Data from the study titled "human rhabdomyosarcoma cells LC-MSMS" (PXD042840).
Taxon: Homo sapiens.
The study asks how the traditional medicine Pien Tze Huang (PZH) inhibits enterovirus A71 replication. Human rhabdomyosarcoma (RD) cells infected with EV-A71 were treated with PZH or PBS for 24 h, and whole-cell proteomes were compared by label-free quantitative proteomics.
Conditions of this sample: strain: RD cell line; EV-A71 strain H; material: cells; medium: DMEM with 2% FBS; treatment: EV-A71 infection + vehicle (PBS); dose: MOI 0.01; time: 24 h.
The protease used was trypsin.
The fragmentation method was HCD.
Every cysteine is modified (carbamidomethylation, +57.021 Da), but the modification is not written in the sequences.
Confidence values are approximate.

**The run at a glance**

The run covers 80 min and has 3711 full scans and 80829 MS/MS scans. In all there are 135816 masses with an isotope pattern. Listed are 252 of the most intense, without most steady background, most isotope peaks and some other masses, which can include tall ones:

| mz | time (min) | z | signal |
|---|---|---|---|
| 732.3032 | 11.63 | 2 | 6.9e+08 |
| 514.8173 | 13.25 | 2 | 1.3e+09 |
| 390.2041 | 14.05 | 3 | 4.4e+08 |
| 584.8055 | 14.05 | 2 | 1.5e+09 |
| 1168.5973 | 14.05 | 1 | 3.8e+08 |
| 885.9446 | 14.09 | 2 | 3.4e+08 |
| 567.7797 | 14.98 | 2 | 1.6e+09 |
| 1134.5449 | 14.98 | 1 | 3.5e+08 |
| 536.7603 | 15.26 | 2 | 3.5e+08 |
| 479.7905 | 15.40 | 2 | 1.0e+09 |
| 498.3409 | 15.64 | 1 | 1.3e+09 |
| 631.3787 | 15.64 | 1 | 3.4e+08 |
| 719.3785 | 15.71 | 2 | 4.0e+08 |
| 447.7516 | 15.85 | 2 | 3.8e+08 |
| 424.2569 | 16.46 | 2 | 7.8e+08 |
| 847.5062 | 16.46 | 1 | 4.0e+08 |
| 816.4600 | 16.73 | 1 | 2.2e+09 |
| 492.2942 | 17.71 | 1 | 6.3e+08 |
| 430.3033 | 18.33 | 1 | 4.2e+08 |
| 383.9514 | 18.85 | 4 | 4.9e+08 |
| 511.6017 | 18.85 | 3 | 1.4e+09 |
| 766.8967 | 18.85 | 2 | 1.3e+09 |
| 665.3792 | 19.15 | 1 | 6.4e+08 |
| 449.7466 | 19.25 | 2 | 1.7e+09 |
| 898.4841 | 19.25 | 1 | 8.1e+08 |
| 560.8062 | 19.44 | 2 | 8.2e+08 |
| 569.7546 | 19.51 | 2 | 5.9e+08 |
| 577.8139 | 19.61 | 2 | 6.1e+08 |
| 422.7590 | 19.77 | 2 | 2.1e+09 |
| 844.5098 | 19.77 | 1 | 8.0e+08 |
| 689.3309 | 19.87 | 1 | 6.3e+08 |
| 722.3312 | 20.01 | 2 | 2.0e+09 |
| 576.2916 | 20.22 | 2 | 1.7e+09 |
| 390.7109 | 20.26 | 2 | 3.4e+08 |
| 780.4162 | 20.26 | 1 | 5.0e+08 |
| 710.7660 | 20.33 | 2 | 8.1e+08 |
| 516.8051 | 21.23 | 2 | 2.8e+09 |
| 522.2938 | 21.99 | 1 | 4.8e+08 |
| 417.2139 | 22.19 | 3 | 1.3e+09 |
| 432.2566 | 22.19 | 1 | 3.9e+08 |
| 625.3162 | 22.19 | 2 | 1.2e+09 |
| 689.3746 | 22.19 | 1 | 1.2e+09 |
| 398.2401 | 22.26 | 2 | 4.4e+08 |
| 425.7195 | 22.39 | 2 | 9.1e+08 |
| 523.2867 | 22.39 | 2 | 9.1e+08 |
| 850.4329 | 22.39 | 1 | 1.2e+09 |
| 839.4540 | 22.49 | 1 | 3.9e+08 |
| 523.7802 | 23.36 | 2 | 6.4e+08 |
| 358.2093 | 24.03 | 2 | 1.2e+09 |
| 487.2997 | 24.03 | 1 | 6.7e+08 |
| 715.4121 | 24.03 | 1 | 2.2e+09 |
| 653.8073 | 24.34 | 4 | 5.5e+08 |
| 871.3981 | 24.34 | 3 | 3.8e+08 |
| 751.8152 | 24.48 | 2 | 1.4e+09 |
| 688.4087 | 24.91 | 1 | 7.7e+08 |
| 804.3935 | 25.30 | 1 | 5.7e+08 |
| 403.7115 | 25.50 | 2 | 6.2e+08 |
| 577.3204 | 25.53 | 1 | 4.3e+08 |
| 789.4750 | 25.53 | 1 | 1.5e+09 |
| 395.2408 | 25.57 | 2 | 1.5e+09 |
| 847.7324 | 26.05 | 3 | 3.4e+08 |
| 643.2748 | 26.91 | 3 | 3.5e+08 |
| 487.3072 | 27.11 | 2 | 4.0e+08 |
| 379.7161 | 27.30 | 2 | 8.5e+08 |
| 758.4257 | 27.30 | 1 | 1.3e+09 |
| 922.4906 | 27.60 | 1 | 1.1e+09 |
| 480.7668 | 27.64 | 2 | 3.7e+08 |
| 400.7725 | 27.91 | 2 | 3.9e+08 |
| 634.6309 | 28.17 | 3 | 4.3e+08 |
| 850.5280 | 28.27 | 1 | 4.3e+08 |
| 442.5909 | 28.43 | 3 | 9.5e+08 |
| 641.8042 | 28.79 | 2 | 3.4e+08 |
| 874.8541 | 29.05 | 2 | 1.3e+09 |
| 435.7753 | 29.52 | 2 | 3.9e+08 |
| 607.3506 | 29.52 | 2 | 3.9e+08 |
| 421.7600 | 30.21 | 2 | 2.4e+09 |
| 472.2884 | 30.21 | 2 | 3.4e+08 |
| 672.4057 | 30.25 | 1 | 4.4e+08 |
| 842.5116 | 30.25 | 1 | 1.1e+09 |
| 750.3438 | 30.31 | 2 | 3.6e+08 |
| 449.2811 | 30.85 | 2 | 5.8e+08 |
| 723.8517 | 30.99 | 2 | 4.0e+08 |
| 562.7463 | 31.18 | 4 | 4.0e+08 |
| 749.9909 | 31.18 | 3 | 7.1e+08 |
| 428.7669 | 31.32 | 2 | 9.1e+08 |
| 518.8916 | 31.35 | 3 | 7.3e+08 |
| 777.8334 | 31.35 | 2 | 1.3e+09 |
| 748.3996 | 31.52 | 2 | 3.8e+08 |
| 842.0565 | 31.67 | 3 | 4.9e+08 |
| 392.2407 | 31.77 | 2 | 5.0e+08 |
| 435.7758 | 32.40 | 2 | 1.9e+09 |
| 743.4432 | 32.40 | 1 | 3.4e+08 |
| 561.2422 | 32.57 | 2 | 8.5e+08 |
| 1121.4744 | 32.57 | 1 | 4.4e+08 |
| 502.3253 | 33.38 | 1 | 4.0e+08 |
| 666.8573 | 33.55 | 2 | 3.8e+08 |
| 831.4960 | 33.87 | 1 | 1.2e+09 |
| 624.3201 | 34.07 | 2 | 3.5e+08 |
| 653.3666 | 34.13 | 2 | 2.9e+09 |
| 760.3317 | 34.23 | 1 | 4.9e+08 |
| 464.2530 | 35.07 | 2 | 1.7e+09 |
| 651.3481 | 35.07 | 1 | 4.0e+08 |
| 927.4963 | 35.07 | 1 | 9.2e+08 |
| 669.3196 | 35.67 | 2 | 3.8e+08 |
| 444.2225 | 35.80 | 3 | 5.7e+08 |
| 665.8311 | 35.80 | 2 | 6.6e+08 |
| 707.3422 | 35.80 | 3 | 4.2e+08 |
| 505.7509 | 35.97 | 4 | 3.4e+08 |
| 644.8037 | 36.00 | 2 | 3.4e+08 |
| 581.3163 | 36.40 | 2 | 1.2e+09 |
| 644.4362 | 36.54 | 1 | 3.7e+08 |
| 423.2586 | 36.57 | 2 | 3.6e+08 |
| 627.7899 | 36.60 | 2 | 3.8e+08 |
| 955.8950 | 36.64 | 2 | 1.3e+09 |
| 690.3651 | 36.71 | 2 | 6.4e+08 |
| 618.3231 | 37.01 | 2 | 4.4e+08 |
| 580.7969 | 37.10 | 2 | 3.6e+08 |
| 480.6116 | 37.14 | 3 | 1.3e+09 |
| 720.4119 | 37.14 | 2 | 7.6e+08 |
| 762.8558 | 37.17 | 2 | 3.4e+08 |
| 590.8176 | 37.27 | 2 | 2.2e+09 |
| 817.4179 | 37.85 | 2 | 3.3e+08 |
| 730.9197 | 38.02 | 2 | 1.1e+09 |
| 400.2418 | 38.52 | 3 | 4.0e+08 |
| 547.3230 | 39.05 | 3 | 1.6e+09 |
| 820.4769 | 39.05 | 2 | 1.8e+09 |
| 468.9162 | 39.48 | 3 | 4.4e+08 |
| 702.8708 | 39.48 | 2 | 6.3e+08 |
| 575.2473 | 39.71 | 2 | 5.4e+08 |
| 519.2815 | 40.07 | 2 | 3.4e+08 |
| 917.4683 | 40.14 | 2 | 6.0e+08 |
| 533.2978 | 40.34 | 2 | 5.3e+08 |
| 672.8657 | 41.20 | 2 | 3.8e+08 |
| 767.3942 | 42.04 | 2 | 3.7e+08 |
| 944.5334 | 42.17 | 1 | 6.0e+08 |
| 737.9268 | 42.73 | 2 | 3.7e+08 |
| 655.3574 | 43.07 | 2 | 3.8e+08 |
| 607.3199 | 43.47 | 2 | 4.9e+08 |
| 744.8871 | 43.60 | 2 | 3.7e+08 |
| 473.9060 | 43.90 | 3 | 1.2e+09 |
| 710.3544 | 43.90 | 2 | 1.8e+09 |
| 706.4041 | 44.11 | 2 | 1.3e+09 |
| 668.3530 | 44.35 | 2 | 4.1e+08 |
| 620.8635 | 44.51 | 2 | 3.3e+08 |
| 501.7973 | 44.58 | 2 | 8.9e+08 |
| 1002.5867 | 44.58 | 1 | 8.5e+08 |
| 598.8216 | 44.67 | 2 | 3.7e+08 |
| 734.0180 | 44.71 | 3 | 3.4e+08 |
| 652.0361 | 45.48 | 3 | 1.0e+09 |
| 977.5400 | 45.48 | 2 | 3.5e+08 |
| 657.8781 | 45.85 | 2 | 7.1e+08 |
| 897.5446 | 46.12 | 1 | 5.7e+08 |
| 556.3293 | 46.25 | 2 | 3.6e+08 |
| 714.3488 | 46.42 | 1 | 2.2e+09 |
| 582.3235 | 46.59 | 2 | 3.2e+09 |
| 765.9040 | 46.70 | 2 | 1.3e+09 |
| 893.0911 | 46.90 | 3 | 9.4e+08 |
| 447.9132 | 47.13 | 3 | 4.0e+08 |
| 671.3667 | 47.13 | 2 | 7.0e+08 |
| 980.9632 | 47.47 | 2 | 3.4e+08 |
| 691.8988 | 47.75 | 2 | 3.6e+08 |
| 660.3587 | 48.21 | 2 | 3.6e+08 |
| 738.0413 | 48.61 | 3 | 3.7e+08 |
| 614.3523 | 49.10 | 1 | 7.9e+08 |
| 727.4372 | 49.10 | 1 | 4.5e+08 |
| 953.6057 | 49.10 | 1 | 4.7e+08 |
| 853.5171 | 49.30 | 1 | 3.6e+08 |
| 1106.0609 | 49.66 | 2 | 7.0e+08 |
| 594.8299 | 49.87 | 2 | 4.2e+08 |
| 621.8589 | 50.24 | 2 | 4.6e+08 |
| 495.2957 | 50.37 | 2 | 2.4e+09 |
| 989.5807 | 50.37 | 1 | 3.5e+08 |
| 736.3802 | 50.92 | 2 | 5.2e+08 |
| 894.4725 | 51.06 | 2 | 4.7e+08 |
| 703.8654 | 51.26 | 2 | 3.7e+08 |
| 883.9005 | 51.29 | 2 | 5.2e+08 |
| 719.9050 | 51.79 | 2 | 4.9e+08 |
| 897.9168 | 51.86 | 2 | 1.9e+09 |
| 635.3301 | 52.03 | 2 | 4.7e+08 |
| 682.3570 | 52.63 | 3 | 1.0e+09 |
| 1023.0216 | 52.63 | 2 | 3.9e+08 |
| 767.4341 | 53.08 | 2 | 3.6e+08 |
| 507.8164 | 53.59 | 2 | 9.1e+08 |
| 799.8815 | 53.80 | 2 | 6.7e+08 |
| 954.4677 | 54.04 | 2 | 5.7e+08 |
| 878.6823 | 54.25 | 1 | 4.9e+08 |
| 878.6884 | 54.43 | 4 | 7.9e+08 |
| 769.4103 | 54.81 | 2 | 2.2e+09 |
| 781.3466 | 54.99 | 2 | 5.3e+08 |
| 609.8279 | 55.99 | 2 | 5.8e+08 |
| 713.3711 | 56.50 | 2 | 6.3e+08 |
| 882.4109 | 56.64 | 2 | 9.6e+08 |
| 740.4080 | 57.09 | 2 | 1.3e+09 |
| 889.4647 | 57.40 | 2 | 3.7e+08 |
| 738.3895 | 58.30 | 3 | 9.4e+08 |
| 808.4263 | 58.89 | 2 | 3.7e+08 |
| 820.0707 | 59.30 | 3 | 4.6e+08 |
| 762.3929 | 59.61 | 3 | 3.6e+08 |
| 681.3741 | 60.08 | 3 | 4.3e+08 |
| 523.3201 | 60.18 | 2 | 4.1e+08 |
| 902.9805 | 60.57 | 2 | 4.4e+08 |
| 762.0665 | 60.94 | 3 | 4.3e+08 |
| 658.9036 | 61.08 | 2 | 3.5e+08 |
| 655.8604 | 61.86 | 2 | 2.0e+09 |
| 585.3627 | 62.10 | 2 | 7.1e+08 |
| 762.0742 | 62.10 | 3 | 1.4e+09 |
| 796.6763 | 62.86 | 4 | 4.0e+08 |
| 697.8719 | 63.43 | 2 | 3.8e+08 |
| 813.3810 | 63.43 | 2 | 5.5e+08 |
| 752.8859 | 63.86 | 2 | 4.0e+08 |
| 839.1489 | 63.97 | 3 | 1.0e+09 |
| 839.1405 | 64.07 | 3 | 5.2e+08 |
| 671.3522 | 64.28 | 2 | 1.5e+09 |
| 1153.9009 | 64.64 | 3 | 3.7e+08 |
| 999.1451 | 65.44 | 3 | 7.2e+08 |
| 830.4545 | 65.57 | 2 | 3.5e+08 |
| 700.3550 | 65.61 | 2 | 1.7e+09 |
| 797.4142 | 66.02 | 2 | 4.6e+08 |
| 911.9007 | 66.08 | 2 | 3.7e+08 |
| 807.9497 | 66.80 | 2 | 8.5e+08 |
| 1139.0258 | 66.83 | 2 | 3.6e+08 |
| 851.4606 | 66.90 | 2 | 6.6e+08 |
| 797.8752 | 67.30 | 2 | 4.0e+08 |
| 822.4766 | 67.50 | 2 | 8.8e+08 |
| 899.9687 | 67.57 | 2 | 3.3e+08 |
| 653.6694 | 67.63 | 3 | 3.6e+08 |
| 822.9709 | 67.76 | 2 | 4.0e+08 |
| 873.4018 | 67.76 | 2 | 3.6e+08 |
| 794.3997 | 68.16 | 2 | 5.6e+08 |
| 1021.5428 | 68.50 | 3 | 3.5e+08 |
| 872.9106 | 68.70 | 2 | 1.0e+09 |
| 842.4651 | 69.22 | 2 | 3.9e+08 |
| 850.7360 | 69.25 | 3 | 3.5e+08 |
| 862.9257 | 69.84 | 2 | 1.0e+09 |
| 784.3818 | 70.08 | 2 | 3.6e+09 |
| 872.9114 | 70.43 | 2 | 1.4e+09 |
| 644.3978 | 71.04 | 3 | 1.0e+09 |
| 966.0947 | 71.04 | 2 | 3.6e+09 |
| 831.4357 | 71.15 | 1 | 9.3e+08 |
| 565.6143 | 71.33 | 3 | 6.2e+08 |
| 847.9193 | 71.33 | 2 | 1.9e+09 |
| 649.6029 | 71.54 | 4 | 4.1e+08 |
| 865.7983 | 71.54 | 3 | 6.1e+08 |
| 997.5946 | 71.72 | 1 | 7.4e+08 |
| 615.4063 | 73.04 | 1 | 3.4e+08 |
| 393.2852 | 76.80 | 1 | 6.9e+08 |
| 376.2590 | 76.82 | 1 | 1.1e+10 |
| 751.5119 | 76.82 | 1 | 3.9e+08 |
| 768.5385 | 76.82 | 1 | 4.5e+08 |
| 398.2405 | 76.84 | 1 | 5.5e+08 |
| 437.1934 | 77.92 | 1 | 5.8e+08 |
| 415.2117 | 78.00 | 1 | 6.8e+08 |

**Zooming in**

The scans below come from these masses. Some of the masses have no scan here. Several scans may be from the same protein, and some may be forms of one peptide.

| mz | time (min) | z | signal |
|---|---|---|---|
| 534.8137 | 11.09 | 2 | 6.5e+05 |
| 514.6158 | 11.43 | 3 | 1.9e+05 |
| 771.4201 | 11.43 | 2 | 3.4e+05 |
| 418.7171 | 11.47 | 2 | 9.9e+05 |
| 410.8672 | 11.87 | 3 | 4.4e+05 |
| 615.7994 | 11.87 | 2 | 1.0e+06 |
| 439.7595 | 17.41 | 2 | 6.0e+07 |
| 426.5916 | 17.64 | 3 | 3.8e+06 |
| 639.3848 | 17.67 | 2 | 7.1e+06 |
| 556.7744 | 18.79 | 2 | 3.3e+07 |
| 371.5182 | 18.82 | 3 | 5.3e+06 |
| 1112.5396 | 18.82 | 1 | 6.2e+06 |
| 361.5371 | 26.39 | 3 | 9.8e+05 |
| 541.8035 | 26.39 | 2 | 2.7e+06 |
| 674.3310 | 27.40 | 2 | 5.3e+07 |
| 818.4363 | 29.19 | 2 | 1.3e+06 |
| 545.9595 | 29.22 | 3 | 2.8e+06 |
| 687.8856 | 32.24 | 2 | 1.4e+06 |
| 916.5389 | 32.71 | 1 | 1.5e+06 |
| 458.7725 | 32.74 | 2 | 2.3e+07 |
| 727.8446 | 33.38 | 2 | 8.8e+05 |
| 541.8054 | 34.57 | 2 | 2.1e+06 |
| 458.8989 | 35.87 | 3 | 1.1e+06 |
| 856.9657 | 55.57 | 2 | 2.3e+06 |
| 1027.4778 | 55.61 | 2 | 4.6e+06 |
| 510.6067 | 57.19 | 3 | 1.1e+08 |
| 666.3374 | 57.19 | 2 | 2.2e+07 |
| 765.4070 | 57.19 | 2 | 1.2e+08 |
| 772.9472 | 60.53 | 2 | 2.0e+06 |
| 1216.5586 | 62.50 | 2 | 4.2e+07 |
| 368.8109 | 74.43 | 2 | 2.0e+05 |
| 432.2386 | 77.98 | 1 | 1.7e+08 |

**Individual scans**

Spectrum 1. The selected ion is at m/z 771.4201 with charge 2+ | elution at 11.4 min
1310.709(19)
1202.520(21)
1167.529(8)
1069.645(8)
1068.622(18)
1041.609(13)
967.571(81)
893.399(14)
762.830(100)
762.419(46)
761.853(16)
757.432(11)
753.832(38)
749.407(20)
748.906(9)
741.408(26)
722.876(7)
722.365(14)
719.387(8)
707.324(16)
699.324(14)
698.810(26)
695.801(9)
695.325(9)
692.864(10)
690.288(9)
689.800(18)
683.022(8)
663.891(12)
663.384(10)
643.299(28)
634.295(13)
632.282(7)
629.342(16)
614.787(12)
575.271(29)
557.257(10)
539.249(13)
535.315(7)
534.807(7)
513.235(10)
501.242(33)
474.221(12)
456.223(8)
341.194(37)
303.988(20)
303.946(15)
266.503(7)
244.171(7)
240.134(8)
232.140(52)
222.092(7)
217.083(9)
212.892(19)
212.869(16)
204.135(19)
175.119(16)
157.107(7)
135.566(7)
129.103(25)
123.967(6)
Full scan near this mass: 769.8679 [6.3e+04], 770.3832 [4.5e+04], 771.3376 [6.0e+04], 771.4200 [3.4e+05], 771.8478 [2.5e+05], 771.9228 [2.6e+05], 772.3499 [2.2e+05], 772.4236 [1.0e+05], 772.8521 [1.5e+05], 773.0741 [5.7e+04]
Candidates, best first:
  SEEKTPIKKPGDGR	very strong, 99%
From: Double-stranded RNA-binding protein Staufen homolog 1 (STAU1, O95793)
Fragment ions: {"y1-H2O": 157.107, "y1": 175.119, "b2": 217.083, "y2": 232.140, "b4": 474.221, "y5": 501.242, "y10 2+": 534.807, "b5-H2O": 557.257, "b5": 575.271, "y6": 629.342, "y12 2+": 663.384, "y12 2+ iso1": 663.891, "y13-NH3 2+": 719.387, "y7": 757.432, "precursor-H2O 2+": 762.419, "y9": 967.571, "b9": 1041.609, "y10": 1068.622, "b12": 1310.709}

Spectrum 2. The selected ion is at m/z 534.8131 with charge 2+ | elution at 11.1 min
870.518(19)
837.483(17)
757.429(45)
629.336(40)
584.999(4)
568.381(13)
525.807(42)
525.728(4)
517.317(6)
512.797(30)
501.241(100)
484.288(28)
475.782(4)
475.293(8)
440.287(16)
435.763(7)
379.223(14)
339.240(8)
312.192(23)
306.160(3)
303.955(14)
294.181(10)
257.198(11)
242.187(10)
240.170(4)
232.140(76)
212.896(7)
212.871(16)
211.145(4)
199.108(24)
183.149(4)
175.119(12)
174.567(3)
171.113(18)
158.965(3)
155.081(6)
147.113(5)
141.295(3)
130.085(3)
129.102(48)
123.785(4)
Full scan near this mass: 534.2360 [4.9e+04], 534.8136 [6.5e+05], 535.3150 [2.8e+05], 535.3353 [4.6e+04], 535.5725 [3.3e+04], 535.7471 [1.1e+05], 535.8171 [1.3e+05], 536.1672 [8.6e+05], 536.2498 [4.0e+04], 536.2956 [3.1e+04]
Against scan 1, this peptide measures about 473.21 Da lighter. Recurring here: that scan's y1, y2, y5, y6 and y7. Shifted by that mass: that scan's b9 to 568.381 (b5 here), b12 to 837.483 (b8 here).
Candidates, best first:
  TPIKKPGDGR	very strong, 99%
From: Double-stranded RNA-binding protein Staufen homolog 1 (STAU1, O95793)
Fragment ions: {"internal-PG": 155.081, "a2": 171.113, "y1": 175.119, "internal-PI-CO": 183.149, "b2": 199.108, "internal-PI": 211.145, "y2": 232.140, "internal-IK": 242.187, "internal-KK": 257.198, "b3-H2O": 294.181, "b3": 312.192, "internal-PIK": 339.240, "y7 2+": 379.223, "y8 2+": 435.763, "b4": 440.287, "y9 2+": 484.288, "y5": 501.241, "precursor-H2O 2+": 525.807, "b5": 568.381, "y6": 629.336, "y7": 757.429, "b8": 837.483, "y8": 870.518}

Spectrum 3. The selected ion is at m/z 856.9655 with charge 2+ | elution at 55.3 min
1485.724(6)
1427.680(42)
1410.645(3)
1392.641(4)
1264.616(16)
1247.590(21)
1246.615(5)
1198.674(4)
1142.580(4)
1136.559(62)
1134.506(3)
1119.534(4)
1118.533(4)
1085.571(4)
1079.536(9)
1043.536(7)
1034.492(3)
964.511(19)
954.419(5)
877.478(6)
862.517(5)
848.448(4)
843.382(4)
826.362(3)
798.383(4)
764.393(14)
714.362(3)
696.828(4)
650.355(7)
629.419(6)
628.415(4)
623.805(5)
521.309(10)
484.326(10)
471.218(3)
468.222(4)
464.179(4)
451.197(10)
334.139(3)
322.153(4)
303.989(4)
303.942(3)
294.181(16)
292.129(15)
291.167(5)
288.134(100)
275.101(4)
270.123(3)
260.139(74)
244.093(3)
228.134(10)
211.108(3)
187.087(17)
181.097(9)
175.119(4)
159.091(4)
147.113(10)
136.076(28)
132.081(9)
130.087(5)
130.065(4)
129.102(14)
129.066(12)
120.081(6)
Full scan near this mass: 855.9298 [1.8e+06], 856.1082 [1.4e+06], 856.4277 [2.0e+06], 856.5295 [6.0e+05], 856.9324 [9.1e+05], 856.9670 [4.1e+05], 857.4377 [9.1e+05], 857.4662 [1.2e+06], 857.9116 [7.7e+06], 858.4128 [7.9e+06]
Candidates, best first:
  RPVFPPLCGDGLLSGK	weak, 50%
From: RNA-binding protein PNO1 (PNO1, Q9NRX1), if the peptide is right
Fragment ions: {"imm. F": 120.081, "y1-H2O": 129.102, "y1-NH3": 130.087, "y1": 147.113, "y3": 291.167, "precursor-NH3 2+": 848.448}

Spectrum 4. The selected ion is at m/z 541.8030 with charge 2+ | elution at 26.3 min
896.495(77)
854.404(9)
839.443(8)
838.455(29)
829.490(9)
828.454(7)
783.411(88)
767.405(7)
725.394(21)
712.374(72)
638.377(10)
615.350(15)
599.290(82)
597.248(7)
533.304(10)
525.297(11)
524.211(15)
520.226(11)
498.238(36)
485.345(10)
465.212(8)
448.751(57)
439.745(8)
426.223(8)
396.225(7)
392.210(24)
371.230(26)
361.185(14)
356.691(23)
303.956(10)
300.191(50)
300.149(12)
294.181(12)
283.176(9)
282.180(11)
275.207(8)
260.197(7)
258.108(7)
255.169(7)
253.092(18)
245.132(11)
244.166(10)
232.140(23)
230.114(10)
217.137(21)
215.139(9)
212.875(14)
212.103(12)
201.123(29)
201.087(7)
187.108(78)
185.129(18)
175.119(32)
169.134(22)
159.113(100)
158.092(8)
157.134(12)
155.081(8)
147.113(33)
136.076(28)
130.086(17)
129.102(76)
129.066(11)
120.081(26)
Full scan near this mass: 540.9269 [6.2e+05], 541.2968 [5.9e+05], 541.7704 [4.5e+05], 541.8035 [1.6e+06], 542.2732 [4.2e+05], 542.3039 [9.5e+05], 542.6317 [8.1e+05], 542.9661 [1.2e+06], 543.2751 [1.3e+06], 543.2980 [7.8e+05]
Candidates, best first:
  SVLALTHEGR	very strong, 99%
From: Prostaglandin F2 receptor negative regulator (PTGFRN, Q9P2B2)
Fragment ions: {"internal-LA-CO": 157.134, "y1-NH3": 158.092, "a2": 159.113, "y1": 175.119, "internal-LA": 185.129, "b2": 187.108, "internal-LT": 215.139, "y2": 232.140, "b3-H2O": 282.180, "y5 2+": 300.149, "b3": 300.191, "y6 2+": 356.691, "y3": 361.185, "b4": 371.230, "y7 2+": 392.210, "y8-H2O 2+": 439.745, "y8 2+": 448.751, "y4": 498.238, "y5": 599.290, "y6": 712.374, "y7": 783.411, "y8": 896.495}

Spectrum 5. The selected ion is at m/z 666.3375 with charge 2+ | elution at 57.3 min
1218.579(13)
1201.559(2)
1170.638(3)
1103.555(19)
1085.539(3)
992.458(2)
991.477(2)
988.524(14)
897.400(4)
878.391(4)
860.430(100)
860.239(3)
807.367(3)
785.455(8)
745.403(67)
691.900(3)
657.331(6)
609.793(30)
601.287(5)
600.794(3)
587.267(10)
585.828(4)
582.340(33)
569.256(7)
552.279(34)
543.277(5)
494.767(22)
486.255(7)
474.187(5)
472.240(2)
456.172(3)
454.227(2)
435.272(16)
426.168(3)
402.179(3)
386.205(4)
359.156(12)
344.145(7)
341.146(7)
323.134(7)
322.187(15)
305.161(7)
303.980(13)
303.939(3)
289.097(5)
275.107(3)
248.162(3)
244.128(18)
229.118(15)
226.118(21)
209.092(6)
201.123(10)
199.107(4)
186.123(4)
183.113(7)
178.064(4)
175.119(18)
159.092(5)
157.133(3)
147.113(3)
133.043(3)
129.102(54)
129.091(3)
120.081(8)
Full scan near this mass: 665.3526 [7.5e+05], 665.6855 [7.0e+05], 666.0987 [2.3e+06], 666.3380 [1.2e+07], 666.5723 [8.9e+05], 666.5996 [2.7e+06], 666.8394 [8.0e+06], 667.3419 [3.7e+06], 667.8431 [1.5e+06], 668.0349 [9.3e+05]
Candidates, best first:
  LDDKDYFLFR	very strong, 99%
From: 10 kDa heat shock protein, mitochondrial (HSPE1, P61604)
Fragment ions: {"imm. F": 120.081, "y1": 175.119, "a2": 201.123, "b2": 229.118, "internal-DK": 244.128, "y2-NH3": 305.161, "y2": 322.187, "b3": 344.145, "internal-DDK": 359.156, "internal-DYF": 426.168, "y3": 435.272, "b4-H2O": 454.227, "b4": 472.240, "internal-DDKD": 474.187, "y7-NH3 2+": 486.255, "y7 2+": 494.767, "y8-H2O 2+": 543.277, "y8 2+": 552.279, "b5-H2O": 569.256, "y4": 582.340, "b5": 587.267, "y9 2+": 609.793, "precursor-H2O 2+": 657.331, "y5": 745.403, "y6": 860.430, "b7": 897.400, "y7": 988.524, "y8-H2O": 1085.539, "y8": 1103.555, "y9-NH3": 1201.559, "y9": 1218.579}

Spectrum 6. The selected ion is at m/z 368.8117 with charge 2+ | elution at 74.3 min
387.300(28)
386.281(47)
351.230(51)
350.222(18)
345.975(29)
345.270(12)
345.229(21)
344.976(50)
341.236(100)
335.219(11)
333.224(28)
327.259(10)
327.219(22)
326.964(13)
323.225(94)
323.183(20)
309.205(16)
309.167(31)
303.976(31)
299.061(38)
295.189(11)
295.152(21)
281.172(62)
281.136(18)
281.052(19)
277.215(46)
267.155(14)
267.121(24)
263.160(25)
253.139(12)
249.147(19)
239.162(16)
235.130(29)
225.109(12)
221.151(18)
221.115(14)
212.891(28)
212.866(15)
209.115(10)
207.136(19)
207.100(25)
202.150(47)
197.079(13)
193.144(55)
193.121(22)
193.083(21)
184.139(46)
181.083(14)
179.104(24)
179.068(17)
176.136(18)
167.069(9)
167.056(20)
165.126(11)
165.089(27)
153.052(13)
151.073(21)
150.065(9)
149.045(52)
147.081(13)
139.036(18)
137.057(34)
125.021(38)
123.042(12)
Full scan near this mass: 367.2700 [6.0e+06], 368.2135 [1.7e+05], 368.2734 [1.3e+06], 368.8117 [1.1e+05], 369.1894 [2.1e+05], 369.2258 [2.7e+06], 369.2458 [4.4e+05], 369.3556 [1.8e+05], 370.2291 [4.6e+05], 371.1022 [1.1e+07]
Candidates, best first: no confident match

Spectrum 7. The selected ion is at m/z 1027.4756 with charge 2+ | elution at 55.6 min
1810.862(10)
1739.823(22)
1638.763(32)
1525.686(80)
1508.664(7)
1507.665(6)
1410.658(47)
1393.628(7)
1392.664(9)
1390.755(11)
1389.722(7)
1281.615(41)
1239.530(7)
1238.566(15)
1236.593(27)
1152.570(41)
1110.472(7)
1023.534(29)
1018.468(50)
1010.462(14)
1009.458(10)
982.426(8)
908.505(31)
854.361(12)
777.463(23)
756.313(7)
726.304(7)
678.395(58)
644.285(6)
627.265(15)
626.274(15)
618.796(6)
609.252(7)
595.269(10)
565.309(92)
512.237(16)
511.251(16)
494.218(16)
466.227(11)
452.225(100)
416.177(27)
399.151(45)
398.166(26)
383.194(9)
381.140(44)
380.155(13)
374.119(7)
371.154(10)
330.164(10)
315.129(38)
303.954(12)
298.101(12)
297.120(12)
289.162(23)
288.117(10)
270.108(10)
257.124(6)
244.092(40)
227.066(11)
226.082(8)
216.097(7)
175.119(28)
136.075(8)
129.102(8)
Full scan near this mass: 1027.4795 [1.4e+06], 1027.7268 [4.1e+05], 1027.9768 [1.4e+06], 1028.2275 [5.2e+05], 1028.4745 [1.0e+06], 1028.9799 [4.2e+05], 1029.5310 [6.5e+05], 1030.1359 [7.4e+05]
Candidates, best first:
  QDATLDEEEDMVIIYNR	very strong, 99%
From: Heparan sulfate 2-O-sulfotransferase 1 (HS2ST1, Q7LGA3)
Fragment ions: {"imm. Y": 136.075, "y1": 175.119, "a2": 216.097, "b2-H2O": 226.082, "b2-NH3": 227.066, "b2": 244.092, "internal-DAT-H2O": 270.108, "internal-DAT": 288.117, "y2": 289.162, "b3-H2O": 297.120, "b3-NH3": 298.101, "b3": 315.129, "internal-TLD": 330.164, "internal-DEE": 374.119, "b4-H2O": 398.166, "b4-NH3": 399.151, "b4": 416.177, "y3": 452.225, "b5-H2O": 511.251, "b5-NH3": 512.237, "y4": 565.309, "b6-H2O": 626.274, "b6-NH3": 627.265, "b6": 644.285, "y5": 678.395, "y6": 777.463, "y7": 908.505, "precursor-H2O 2+": 1018.468, "y8": 1023.534, "y9": 1152.570, "y10": 1281.615, "y11-NH3": 1393.628, "y11": 1410.658, "y12-H2O": 1507.665, "y12-NH3": 1508.664, "y12": 1525.686, "y13": 1638.763, "y14": 1739.823, "y15": 1810.862}

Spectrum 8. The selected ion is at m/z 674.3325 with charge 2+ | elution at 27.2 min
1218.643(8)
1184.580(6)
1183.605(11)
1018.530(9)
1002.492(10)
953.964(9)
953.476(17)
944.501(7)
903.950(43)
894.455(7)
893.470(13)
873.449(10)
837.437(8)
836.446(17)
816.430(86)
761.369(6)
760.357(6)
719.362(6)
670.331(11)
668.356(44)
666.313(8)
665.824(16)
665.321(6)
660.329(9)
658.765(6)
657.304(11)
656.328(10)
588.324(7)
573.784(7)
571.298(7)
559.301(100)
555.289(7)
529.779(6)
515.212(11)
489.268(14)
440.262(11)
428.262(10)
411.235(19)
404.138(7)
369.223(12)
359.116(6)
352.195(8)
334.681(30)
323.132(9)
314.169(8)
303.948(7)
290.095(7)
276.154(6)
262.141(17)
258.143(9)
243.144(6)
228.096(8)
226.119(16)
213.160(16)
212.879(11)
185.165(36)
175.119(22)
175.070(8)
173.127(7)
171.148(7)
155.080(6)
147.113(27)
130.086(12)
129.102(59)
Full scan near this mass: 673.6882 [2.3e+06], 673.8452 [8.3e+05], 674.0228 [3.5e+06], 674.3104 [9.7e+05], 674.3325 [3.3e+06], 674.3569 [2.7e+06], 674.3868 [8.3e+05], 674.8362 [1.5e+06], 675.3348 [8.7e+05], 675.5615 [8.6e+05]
Candidates, best first:
  SSDNKPMVNLDK	very strong, 99%
From: SAP domain-containing ribonucleoprotein (SARNP, P82979)
Fragment ions: {"y1-H2O": 129.102, "y1-NH3": 130.086, "y1": 147.113, "b2": 175.070, "y2": 262.141, "b3": 290.095, "b4": 404.138, "y4": 489.268, "b5-NH3": 515.212, "y9 2+": 529.779, "internal-PMVNL": 555.289, "y5-NH3": 571.298, "y5": 588.324, "precursor-H2O 2+": 665.321, "precursor-NH3 2+": 665.824, "y6": 719.362, "y7": 816.430, "y8": 944.501}

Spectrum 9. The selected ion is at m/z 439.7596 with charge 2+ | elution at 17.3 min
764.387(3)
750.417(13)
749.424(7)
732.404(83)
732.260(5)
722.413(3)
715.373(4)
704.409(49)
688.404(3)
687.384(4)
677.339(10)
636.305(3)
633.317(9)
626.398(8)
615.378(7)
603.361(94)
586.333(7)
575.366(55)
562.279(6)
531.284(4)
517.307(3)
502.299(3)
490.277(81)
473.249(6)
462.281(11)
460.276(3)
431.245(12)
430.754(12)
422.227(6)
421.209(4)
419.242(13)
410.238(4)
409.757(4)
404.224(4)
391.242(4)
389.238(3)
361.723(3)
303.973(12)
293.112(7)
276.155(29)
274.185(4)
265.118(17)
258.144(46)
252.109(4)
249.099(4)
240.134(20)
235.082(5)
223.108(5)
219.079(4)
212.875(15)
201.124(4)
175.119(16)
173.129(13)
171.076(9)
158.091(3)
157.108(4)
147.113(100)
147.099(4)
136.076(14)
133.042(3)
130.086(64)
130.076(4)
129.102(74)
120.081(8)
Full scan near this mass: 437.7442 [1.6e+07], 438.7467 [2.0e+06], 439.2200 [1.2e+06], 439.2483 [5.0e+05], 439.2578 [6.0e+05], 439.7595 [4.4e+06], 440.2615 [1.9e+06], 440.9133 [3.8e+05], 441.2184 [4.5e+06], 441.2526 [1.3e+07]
Candidates, best first:
  RVYAIEK	moderate, 75%
Fragment ions: {"y1-H2O": 129.102, "y1-NH3": 130.086, "imm. Y": 136.076, "y1": 147.113, "y2-H2O": 258.144, "y2": 276.155, "y3": 389.238, "a3": 391.242, "b3": 419.242, "precursor-H2O 2+": 430.754, "precursor-NH3 2+": 431.245, "y4": 460.276, "a4": 462.281, "b4-NH3": 473.249, "b4": 490.277, "a5": 575.366, "b5-NH3": 586.333, "b5": 603.361, "a6": 704.409, "b6-NH3": 715.373, "y6": 722.413, "b6": 732.404}

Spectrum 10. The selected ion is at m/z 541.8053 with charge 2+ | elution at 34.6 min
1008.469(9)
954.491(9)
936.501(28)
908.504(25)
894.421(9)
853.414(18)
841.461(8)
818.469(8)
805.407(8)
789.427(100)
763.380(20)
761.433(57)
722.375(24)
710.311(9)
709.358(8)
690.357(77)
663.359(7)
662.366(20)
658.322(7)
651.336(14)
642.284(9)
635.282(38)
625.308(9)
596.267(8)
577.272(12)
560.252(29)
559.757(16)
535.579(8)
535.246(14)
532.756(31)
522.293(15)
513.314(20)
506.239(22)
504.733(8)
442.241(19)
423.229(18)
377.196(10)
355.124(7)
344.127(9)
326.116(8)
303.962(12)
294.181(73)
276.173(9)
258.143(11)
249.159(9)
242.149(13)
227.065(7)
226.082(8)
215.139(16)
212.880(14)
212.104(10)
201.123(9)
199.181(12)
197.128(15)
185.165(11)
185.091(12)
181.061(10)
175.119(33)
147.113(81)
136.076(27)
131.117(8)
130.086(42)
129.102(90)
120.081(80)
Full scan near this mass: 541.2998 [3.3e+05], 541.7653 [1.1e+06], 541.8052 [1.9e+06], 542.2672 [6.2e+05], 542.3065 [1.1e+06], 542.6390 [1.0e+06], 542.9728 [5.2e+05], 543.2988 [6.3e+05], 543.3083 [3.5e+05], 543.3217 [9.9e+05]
Candidates, best first:
  FRDASLVFK	very strong, 98%
From: ATP-binding cassette sub-family E member 1 (ABCE1, P61221)
Fragment ions: {"imm. F": 120.081, "y1-H2O": 129.102, "y1-NH3": 130.086, "y1": 147.113, "internal-SL": 201.123, "y2-H2O": 276.173, "y2": 294.181, "b5-NH3": 560.252, "b5": 577.272, "a6": 662.366, "b6": 690.357, "a7": 761.433, "b7": 789.427, "a8": 908.504, "b8": 936.501}

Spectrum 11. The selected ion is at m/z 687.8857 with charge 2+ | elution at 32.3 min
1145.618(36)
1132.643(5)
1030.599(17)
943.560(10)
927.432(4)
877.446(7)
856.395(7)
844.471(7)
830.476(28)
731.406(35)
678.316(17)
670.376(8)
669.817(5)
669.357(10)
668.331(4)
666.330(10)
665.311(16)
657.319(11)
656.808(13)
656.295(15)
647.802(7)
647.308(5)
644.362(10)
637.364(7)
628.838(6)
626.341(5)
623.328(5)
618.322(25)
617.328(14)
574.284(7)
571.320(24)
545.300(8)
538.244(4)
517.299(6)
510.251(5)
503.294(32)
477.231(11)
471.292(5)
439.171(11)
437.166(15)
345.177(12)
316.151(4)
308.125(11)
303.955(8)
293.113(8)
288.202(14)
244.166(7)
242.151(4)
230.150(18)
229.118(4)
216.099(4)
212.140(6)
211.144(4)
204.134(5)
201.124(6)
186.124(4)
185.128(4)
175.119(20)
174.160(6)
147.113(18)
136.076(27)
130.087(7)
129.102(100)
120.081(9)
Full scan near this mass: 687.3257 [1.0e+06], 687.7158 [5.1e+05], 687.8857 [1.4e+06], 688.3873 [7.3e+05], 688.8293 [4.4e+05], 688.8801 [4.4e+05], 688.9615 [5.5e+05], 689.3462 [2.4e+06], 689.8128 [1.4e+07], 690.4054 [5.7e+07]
Candidates, best first: none found

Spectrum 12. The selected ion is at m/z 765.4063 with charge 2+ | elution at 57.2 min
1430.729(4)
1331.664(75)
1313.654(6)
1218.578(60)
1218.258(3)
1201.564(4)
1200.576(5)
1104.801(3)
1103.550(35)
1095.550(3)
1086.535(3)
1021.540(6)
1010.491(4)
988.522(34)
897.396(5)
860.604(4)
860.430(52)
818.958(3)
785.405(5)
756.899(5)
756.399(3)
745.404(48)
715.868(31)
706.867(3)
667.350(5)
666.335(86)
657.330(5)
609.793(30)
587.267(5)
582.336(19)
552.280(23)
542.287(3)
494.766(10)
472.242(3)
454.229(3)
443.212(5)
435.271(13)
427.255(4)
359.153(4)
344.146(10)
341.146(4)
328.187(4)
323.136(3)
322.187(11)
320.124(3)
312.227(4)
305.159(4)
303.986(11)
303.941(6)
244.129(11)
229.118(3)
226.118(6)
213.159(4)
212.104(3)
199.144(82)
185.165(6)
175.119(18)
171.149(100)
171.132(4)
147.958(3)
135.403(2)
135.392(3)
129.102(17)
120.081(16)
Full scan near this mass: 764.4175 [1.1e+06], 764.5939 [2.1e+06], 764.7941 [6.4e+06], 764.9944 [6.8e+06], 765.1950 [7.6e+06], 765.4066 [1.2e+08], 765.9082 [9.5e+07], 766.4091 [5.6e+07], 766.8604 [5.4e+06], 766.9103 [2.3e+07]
Relative to scan 5, this peptide measures about 198.14 Da heavier. The two peak together, so the shorter may have broken off the longer in the ion source. Recurring here: scan 5's y5, y6, y7, y7 2+, y8, y8 2+, y9 and y9 2+. Shifted by that mass: that scan's b2 to 427.255 (b4 here), b3 to 542.287 (b5 here), b5 to 785.405 (b7 here).
Candidates, best first:
  VVLDDKDYFLFR	very strong, 99%
From: 10 kDa heat shock protein, mitochondrial (HSPE1, P61604)
Fragment ions: {"imm. F": 120.081, "a2": 171.149, "y1": 175.119, "internal-VL-CO": 185.165, "b2": 199.144, "internal-VL": 213.159, "internal-LD": 229.118, "internal-DK": 244.129, "y2-NH3": 305.159, "b3": 312.227, "y2": 322.187, "internal-VLD": 328.187, "internal-LDD": 344.146, "b4": 427.255, "y3": 435.271, "internal-VLDD": 443.212, "internal-LDDK": 472.242, "y7 2+": 494.766, "b5": 542.287, "y8 2+": 552.280, "y4": 582.336, "y9 2+": 609.793, "y10-H2O 2+": 657.330, "y10 2+": 666.335, "y11-H2O 2+": 706.867, "y11 2+": 715.868, "y5": 745.404, "precursor-H2O 2+": 756.399, "precursor-H2O 2+ iso1": 756.899, "b7": 785.405, "y6": 860.430, "y7": 988.522, "y8": 1103.550, "y9-H2O": 1200.576, "y9": 1218.578, "y10-H2O": 1313.654, "y10": 1331.664, "y11": 1430.729}

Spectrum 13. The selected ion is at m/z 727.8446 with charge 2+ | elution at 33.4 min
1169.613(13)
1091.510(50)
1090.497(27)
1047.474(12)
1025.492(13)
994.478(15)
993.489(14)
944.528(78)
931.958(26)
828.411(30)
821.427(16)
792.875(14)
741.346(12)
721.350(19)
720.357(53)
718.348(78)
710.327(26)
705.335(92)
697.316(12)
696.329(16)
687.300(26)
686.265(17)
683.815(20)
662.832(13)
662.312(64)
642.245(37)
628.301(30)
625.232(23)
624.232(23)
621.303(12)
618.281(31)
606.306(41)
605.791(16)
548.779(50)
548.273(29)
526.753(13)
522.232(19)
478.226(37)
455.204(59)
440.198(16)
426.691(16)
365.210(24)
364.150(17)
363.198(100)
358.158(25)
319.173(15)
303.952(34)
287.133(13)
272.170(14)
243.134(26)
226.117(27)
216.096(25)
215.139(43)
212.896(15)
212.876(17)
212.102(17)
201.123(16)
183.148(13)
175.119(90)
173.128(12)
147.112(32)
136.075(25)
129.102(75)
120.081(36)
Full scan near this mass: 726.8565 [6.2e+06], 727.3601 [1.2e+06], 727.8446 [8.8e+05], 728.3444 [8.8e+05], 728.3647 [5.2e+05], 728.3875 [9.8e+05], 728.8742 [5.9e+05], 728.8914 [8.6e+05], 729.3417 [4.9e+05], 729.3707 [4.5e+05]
Candidates, best first: unassigned

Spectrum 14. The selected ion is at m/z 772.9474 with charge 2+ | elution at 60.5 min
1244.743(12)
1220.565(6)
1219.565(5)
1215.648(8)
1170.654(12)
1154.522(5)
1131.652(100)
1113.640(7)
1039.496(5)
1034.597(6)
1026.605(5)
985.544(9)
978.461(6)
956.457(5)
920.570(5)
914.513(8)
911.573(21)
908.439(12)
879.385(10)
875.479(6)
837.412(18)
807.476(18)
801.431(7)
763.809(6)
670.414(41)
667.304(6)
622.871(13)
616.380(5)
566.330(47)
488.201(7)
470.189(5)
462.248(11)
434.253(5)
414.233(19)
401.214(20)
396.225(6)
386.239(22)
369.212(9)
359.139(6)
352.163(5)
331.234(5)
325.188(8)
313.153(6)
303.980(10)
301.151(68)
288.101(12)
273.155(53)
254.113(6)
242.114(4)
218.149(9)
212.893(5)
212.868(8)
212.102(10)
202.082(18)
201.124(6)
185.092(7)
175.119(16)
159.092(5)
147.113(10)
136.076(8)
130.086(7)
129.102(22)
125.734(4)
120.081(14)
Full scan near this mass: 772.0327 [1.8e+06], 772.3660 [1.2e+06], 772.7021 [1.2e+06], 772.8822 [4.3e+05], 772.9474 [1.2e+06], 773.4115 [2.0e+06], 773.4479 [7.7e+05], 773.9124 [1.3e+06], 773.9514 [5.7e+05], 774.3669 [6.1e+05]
Candidates, best first: unidentified

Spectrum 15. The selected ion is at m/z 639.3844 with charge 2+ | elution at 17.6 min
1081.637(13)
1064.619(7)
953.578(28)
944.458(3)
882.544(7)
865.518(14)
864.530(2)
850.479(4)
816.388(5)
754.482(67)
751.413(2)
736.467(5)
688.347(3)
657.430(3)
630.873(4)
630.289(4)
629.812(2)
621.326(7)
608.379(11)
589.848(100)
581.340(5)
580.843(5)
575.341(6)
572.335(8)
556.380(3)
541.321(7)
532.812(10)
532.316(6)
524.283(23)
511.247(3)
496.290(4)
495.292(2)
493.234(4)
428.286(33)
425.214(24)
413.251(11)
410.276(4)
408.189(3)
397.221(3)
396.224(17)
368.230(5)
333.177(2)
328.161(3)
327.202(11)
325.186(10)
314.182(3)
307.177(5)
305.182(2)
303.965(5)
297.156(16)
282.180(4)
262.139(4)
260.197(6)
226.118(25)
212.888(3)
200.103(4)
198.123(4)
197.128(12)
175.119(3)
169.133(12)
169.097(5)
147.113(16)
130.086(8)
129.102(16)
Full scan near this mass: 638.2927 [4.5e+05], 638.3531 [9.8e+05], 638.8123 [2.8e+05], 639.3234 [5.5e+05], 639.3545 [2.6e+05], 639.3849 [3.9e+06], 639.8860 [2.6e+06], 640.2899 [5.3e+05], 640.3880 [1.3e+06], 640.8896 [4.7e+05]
Candidates, best first:
  VPQAQPTKPALK	very strong, 99%
From: Double-stranded RNA-binding protein Staufen homolog 1 (STAU1, O95793)
Fragment ions: {"y1-H2O": 129.102, "y1-NH3": 130.086, "y1": 147.113, "internal-PA": 169.097, "a2": 169.133, "b2": 197.128, "internal-PQ-CO": 198.123, "internal-QA": 200.103, "internal-PQ": 226.118, "y2": 260.197, "internal-PAL": 282.180, "internal-PQA": 297.156, "b3-H2O": 307.177, "b3": 325.186, "internal-PTK": 327.202, "internal-QAQ": 328.161, "a4": 368.230, "b4": 396.224, "y4-H2O": 410.276, "internal-PQAQ": 425.214, "y4": 428.286, "internal-PTKPA": 495.292, "a5": 496.290, "b5": 524.283, "y10-H2O 2+": 532.316, "y10-NH3 2+": 532.812, "y10 2+": 541.321, "y5": 556.380, "y11-H2O 2+": 580.843, "y11-NH3 2+": 581.340, "y11 2+": 589.848, "internal-PTKPAL": 608.379, "precursor-NH3 2+": 630.873, "y6": 657.430, "y7-H2O": 736.467, "y7": 754.482, "b8": 850.479, "y8-H2O": 864.530, "y8-NH3": 865.518, "y8": 882.544, "y9": 953.578, "y10-NH3": 1064.619, "y10": 1081.637}

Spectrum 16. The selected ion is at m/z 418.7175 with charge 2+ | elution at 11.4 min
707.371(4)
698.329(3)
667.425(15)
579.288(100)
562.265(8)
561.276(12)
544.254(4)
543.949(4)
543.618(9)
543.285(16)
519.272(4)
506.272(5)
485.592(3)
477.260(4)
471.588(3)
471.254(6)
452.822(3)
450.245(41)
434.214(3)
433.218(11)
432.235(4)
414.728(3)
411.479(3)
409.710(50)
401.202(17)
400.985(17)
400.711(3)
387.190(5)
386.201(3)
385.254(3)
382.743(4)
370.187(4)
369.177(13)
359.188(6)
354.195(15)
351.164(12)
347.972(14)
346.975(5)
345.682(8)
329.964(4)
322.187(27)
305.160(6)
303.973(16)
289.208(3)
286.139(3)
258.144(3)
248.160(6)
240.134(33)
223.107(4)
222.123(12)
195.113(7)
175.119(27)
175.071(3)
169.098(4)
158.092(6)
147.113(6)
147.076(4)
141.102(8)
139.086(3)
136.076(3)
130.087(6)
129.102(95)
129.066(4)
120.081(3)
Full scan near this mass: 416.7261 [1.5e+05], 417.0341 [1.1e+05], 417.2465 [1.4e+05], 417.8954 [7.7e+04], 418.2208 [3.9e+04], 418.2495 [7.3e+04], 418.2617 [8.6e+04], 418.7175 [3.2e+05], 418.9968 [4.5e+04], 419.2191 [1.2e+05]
Candidates, best first:
  EKEVGM[+15.9949]K	moderate, 75%
From: Early endosome antigen 1 (EEA1, Q15075), if the peptide is right
Fragment ions: {"y1-H2O": 129.102, "y1-NH3": 130.087, "y1": 147.113, "b2-H2O": 240.134, "b2": 258.144, "internal-EVG": 286.139, "y6-NH3 2+": 345.682, "y3": 351.164, "y6 2+": 354.195, "a3": 359.188, "b3-H2O": 369.177, "b3": 387.190, "precursor-H2O 2+": 409.710, "y4-NH3": 433.218, "y4": 450.245, "b5": 543.285, "y5-H2O": 561.276, "y5-NH3": 562.265, "y5": 579.288, "y6": 707.371}

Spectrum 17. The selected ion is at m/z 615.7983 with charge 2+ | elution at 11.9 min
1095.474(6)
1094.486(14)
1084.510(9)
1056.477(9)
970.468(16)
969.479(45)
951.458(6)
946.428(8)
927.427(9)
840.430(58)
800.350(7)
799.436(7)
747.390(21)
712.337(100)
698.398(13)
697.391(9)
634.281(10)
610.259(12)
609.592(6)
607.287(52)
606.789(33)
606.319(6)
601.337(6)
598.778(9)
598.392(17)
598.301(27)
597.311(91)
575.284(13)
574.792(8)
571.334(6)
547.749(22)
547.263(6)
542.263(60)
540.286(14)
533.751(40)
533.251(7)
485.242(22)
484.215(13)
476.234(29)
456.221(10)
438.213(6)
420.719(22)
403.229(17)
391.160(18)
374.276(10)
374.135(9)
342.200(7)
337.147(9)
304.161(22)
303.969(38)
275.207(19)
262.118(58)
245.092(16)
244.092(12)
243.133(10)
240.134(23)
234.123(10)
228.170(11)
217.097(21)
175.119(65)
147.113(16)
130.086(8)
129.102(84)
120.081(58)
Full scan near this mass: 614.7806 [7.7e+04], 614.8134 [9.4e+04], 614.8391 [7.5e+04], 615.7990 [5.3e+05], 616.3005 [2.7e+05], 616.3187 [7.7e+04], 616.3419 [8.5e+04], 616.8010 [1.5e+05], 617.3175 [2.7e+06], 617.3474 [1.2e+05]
Candidates, best first:
  FNEKDGHVER	very strong, 99%
From: ADP-ribose pyrophosphatase, mitochondrial (NUDT9, Q9BW91)
Fragment ions: {"imm. F": 120.081, "y1": 175.119, "a2": 234.123, "internal-NE": 244.092, "b2-NH3": 245.092, "b2": 262.118, "y2": 304.161, "b6-H2O 2+": 337.147, "b3-NH3": 374.135, "b3": 391.160, "y3": 403.229, "y7 2+": 420.719, "y8-H2O 2+": 476.234, "y8 2+": 485.242, "y9-H2O 2+": 533.251, "y9-NH3 2+": 533.751, "y4": 540.286, "y9 2+": 542.263, "y5": 597.311, "precursor-H2O 2+": 606.789, "precursor-NH3 2+": 607.287, "b5": 634.281, "y6": 712.337, "y7": 840.430, "b8": 927.427, "y8-H2O": 951.458, "y8": 969.479, "b9": 1056.477}

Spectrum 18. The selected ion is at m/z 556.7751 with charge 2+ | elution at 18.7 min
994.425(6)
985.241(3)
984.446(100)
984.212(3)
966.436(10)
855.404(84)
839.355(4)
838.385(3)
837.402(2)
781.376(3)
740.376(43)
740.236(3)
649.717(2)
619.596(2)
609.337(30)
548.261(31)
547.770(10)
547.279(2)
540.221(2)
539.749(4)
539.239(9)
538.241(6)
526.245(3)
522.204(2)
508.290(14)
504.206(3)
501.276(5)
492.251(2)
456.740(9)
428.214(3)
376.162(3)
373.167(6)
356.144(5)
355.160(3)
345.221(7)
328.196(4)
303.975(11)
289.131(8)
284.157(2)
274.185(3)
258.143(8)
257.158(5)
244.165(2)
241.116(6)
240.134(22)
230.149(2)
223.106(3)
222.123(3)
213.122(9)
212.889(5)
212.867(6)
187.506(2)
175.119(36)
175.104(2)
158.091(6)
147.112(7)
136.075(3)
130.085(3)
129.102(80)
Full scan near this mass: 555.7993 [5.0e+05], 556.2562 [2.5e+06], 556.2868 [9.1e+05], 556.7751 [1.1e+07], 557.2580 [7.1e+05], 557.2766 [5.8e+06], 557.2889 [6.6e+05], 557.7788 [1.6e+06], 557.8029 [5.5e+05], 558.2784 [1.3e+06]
Candidates, best first:
  KEDMTYAVR	very strong, 99%
From: Serine/arginine-rich splicing factor 1 (SRSF1, Q07955)
Fragment ions: {"imm. Y": 136.075, "y1-NH3": 158.091, "y1": 175.119, "a2": 230.149, "b2-H2O": 240.134, "b2-NH3": 241.116, "y2-NH3": 257.158, "b2": 258.143, "y2": 274.185, "y3-NH3": 328.196, "y3": 345.221, "b3-H2O": 355.160, "b3-NH3": 356.144, "b3": 373.167, "b4": 504.206, "y4": 508.290, "precursor-H2O 2+": 547.770, "precursor-NH3 2+": 548.261, "y5": 609.337, "y6": 740.376, "y7-H2O": 837.402, "y7-NH3": 838.385, "b7": 839.355, "y7": 855.404, "y8-H2O": 966.436, "y8": 984.446}

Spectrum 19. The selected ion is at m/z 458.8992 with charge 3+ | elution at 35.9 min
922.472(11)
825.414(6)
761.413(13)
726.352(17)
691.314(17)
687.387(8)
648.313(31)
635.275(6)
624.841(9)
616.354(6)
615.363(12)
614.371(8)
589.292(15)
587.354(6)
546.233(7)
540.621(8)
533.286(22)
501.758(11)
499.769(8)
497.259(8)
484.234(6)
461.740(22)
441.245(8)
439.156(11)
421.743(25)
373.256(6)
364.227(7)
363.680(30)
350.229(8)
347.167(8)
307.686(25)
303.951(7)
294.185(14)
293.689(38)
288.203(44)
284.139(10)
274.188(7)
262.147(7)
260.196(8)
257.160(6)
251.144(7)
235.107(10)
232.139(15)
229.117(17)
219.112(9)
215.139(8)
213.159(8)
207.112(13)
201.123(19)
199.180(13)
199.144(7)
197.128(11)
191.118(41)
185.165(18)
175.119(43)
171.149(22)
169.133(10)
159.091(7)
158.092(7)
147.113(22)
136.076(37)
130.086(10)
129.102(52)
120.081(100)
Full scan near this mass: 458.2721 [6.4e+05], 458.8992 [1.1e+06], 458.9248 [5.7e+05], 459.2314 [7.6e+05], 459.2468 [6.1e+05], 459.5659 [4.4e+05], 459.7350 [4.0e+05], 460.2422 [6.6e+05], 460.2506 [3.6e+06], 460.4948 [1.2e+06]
Candidates, best first:
  AFYAPVHADDLR	very strong, 99%
From: Solute carrier family 12 member 2 (SLC12A2, P55011)
Fragment ions: {"imm. F": 120.081, "imm. Y": 136.076, "y1-NH3": 158.092, "y1": 175.119, "a2": 191.118, "b2": 219.112, "y2": 288.203, "y6 2+": 363.680, "internal-HADD": 439.156, "y8 2+": 461.740, "y9 2+": 497.259, "y5": 589.292, "internal-PVHADD": 635.275, "y6": 726.352, "y7": 825.414, "y8": 922.472}

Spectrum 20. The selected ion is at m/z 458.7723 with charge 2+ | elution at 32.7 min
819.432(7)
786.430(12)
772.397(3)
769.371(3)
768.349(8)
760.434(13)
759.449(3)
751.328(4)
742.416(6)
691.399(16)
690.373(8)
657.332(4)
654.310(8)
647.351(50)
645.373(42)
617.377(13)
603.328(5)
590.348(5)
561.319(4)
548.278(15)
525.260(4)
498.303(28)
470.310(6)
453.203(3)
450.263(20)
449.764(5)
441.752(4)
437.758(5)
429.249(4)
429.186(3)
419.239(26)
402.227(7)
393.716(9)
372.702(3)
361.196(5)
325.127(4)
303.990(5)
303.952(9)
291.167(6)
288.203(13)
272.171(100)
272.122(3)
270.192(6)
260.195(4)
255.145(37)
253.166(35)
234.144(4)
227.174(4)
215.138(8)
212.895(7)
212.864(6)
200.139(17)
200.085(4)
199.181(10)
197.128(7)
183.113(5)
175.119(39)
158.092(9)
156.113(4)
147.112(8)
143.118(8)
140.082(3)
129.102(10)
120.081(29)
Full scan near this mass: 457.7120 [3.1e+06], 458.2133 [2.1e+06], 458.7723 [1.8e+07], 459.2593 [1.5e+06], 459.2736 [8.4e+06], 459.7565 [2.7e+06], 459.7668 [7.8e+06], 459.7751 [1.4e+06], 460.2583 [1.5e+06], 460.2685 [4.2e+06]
Candidates, best first:
  LRVEFPR	very strong, 99%
From: Serine/arginine-rich splicing factor 1 (SRSF1, Q07955) (or a close relative)
Fragment ions: {"imm. F": 120.081, "y1-NH3": 158.092, "y1": 175.119, "b2-NH3": 253.166, "y2-NH3": 255.145, "b2": 270.192, "y2": 272.171, "y6-NH3 2+": 393.716, "y6 2+": 402.227, "y3": 419.239, "precursor-H2O 2+": 449.764, "precursor-NH3 2+": 450.263, "a4": 470.310, "b4": 498.303, "y4": 548.278, "a5": 617.377, "b5": 645.373, "y5": 647.351, "b6": 742.416, "y6-NH3": 786.430}

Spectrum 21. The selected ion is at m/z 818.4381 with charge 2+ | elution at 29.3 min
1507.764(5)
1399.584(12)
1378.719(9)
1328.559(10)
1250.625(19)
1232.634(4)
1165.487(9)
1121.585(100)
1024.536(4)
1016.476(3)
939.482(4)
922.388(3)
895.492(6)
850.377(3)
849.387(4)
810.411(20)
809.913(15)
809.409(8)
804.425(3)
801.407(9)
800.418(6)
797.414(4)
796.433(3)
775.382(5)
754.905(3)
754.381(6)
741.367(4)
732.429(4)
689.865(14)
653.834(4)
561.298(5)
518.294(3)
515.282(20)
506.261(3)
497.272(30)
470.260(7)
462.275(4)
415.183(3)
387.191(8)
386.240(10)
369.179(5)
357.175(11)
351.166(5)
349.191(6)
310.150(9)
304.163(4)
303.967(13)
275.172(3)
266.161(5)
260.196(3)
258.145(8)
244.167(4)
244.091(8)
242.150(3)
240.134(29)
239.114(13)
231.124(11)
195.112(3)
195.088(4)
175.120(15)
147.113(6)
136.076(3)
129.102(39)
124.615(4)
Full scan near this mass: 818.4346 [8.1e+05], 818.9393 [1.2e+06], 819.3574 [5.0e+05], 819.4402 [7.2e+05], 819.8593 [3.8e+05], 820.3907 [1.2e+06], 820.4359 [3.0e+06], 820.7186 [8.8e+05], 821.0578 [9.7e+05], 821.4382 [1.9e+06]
Candidates, best first:
  KEKEPEYTLLTER	very strong, 99%
From: Double-stranded RNA-binding protein Staufen homolog 1 (STAU1, O95793)
Fragment ions: {"imm. Y": 136.076, "y1": 175.120, "b2-H2O": 240.134, "b2": 258.145, "y2": 304.163, "internal-EKE-H2O": 369.179, "b3": 386.240, "internal-EKE": 387.191, "b4-H2O": 497.272, "b4": 515.282, "y4": 518.294, "y9 2+": 561.298, "y11 2+": 689.865, "y6": 732.429, "b6": 741.367, "y12 2+": 754.381, "precursor-NH3 2+": 809.913, "precursor-NH3 2+ iso1": 810.411, "y7": 895.492, "y8": 1024.536, "y9": 1121.585, "y10-H2O": 1232.634, "y10": 1250.625, "y11": 1378.719, "y12": 1507.764}

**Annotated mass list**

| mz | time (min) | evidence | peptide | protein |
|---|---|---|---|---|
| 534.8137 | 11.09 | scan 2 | TPIKKPGDGR | STAU1 |
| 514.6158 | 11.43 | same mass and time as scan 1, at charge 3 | SEEKTPIKKPGDGR | STAU1 |
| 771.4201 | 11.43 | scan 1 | SEEKTPIKKPGDGR | STAU1 |
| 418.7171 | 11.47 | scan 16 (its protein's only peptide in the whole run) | EKEVGM[+15.9949]K (uncertain) | EEA1, if the peptide is right (rests on one peptide) |
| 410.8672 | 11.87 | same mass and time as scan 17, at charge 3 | FNEKDGHVER | NUDT9 |
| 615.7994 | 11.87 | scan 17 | FNEKDGHVER | NUDT9 |
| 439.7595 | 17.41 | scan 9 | RVYAIEK (uncertain) | - |
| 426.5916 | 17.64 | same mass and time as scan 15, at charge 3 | VPQAQPTKPALK | STAU1 |
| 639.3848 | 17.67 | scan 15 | VPQAQPTKPALK | STAU1 |
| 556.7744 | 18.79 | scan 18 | KEDMTYAVR | SRSF1 |
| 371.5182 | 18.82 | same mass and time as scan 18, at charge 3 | KEDMTYAVR | SRSF1 |
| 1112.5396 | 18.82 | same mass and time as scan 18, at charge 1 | KEDMTYAVR | SRSF1 |
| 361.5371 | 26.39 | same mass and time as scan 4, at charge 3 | SVLALTHEGR | PTGFRN |
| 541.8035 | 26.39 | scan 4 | SVLALTHEGR | PTGFRN |
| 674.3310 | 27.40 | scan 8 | SSDNKPMVNLDK | SARNP |
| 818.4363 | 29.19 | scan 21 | KEKEPEYTLLTER | STAU1 |
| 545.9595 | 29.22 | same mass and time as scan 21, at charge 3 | KEKEPEYTLLTER | STAU1 |
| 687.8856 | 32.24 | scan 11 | unlabelled | - |
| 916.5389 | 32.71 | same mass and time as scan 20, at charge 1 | LRVEFPR | SRSF1 (or a close relative) |
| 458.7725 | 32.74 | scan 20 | LRVEFPR | SRSF1 (or a close relative) |
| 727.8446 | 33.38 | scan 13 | unlabelled | - |
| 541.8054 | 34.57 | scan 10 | FRDASLVFK | ABCE1 |
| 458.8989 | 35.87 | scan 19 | AFYAPVHADDLR | SLC12A2 |
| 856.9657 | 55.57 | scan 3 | RPVFPPLCGDGLLSGK (uncertain) | PNO1, if the peptide is right |
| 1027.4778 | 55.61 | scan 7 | QDATLDEEEDMVIIYNR | HS2ST1 |
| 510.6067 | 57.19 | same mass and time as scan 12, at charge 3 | VVLDDKDYFLFR | HSPE1 |
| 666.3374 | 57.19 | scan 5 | LDDKDYFLFR | HSPE1 |
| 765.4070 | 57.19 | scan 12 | VVLDDKDYFLFR | HSPE1 |
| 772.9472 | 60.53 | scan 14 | unlabelled | - |
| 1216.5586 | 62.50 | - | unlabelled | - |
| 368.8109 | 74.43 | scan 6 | unlabelled | - |
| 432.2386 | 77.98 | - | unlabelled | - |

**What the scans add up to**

- Scans 1, 2, 15 and 21: 4 peptides of Double-stranded RNA-binding protein Staufen homolog 1 (STAU1, O95793). These scans cover residues 299-311 and 356-381 of its 577 residues.
- Scans 5 and 12: 2 peptides of 10 kDa heat shock protein, mitochondrial (HSPE1, P61604). These scans cover residues 81-92 of its 102 residues.
- Scans 18 and 20: 2 peptides of Serine/arginine-rich splicing factor 1 (SRSF1, Q07955). These scans cover residues 84-90 and 165-173 of its 248 residues. 1 of the peptides could also come from a close relative.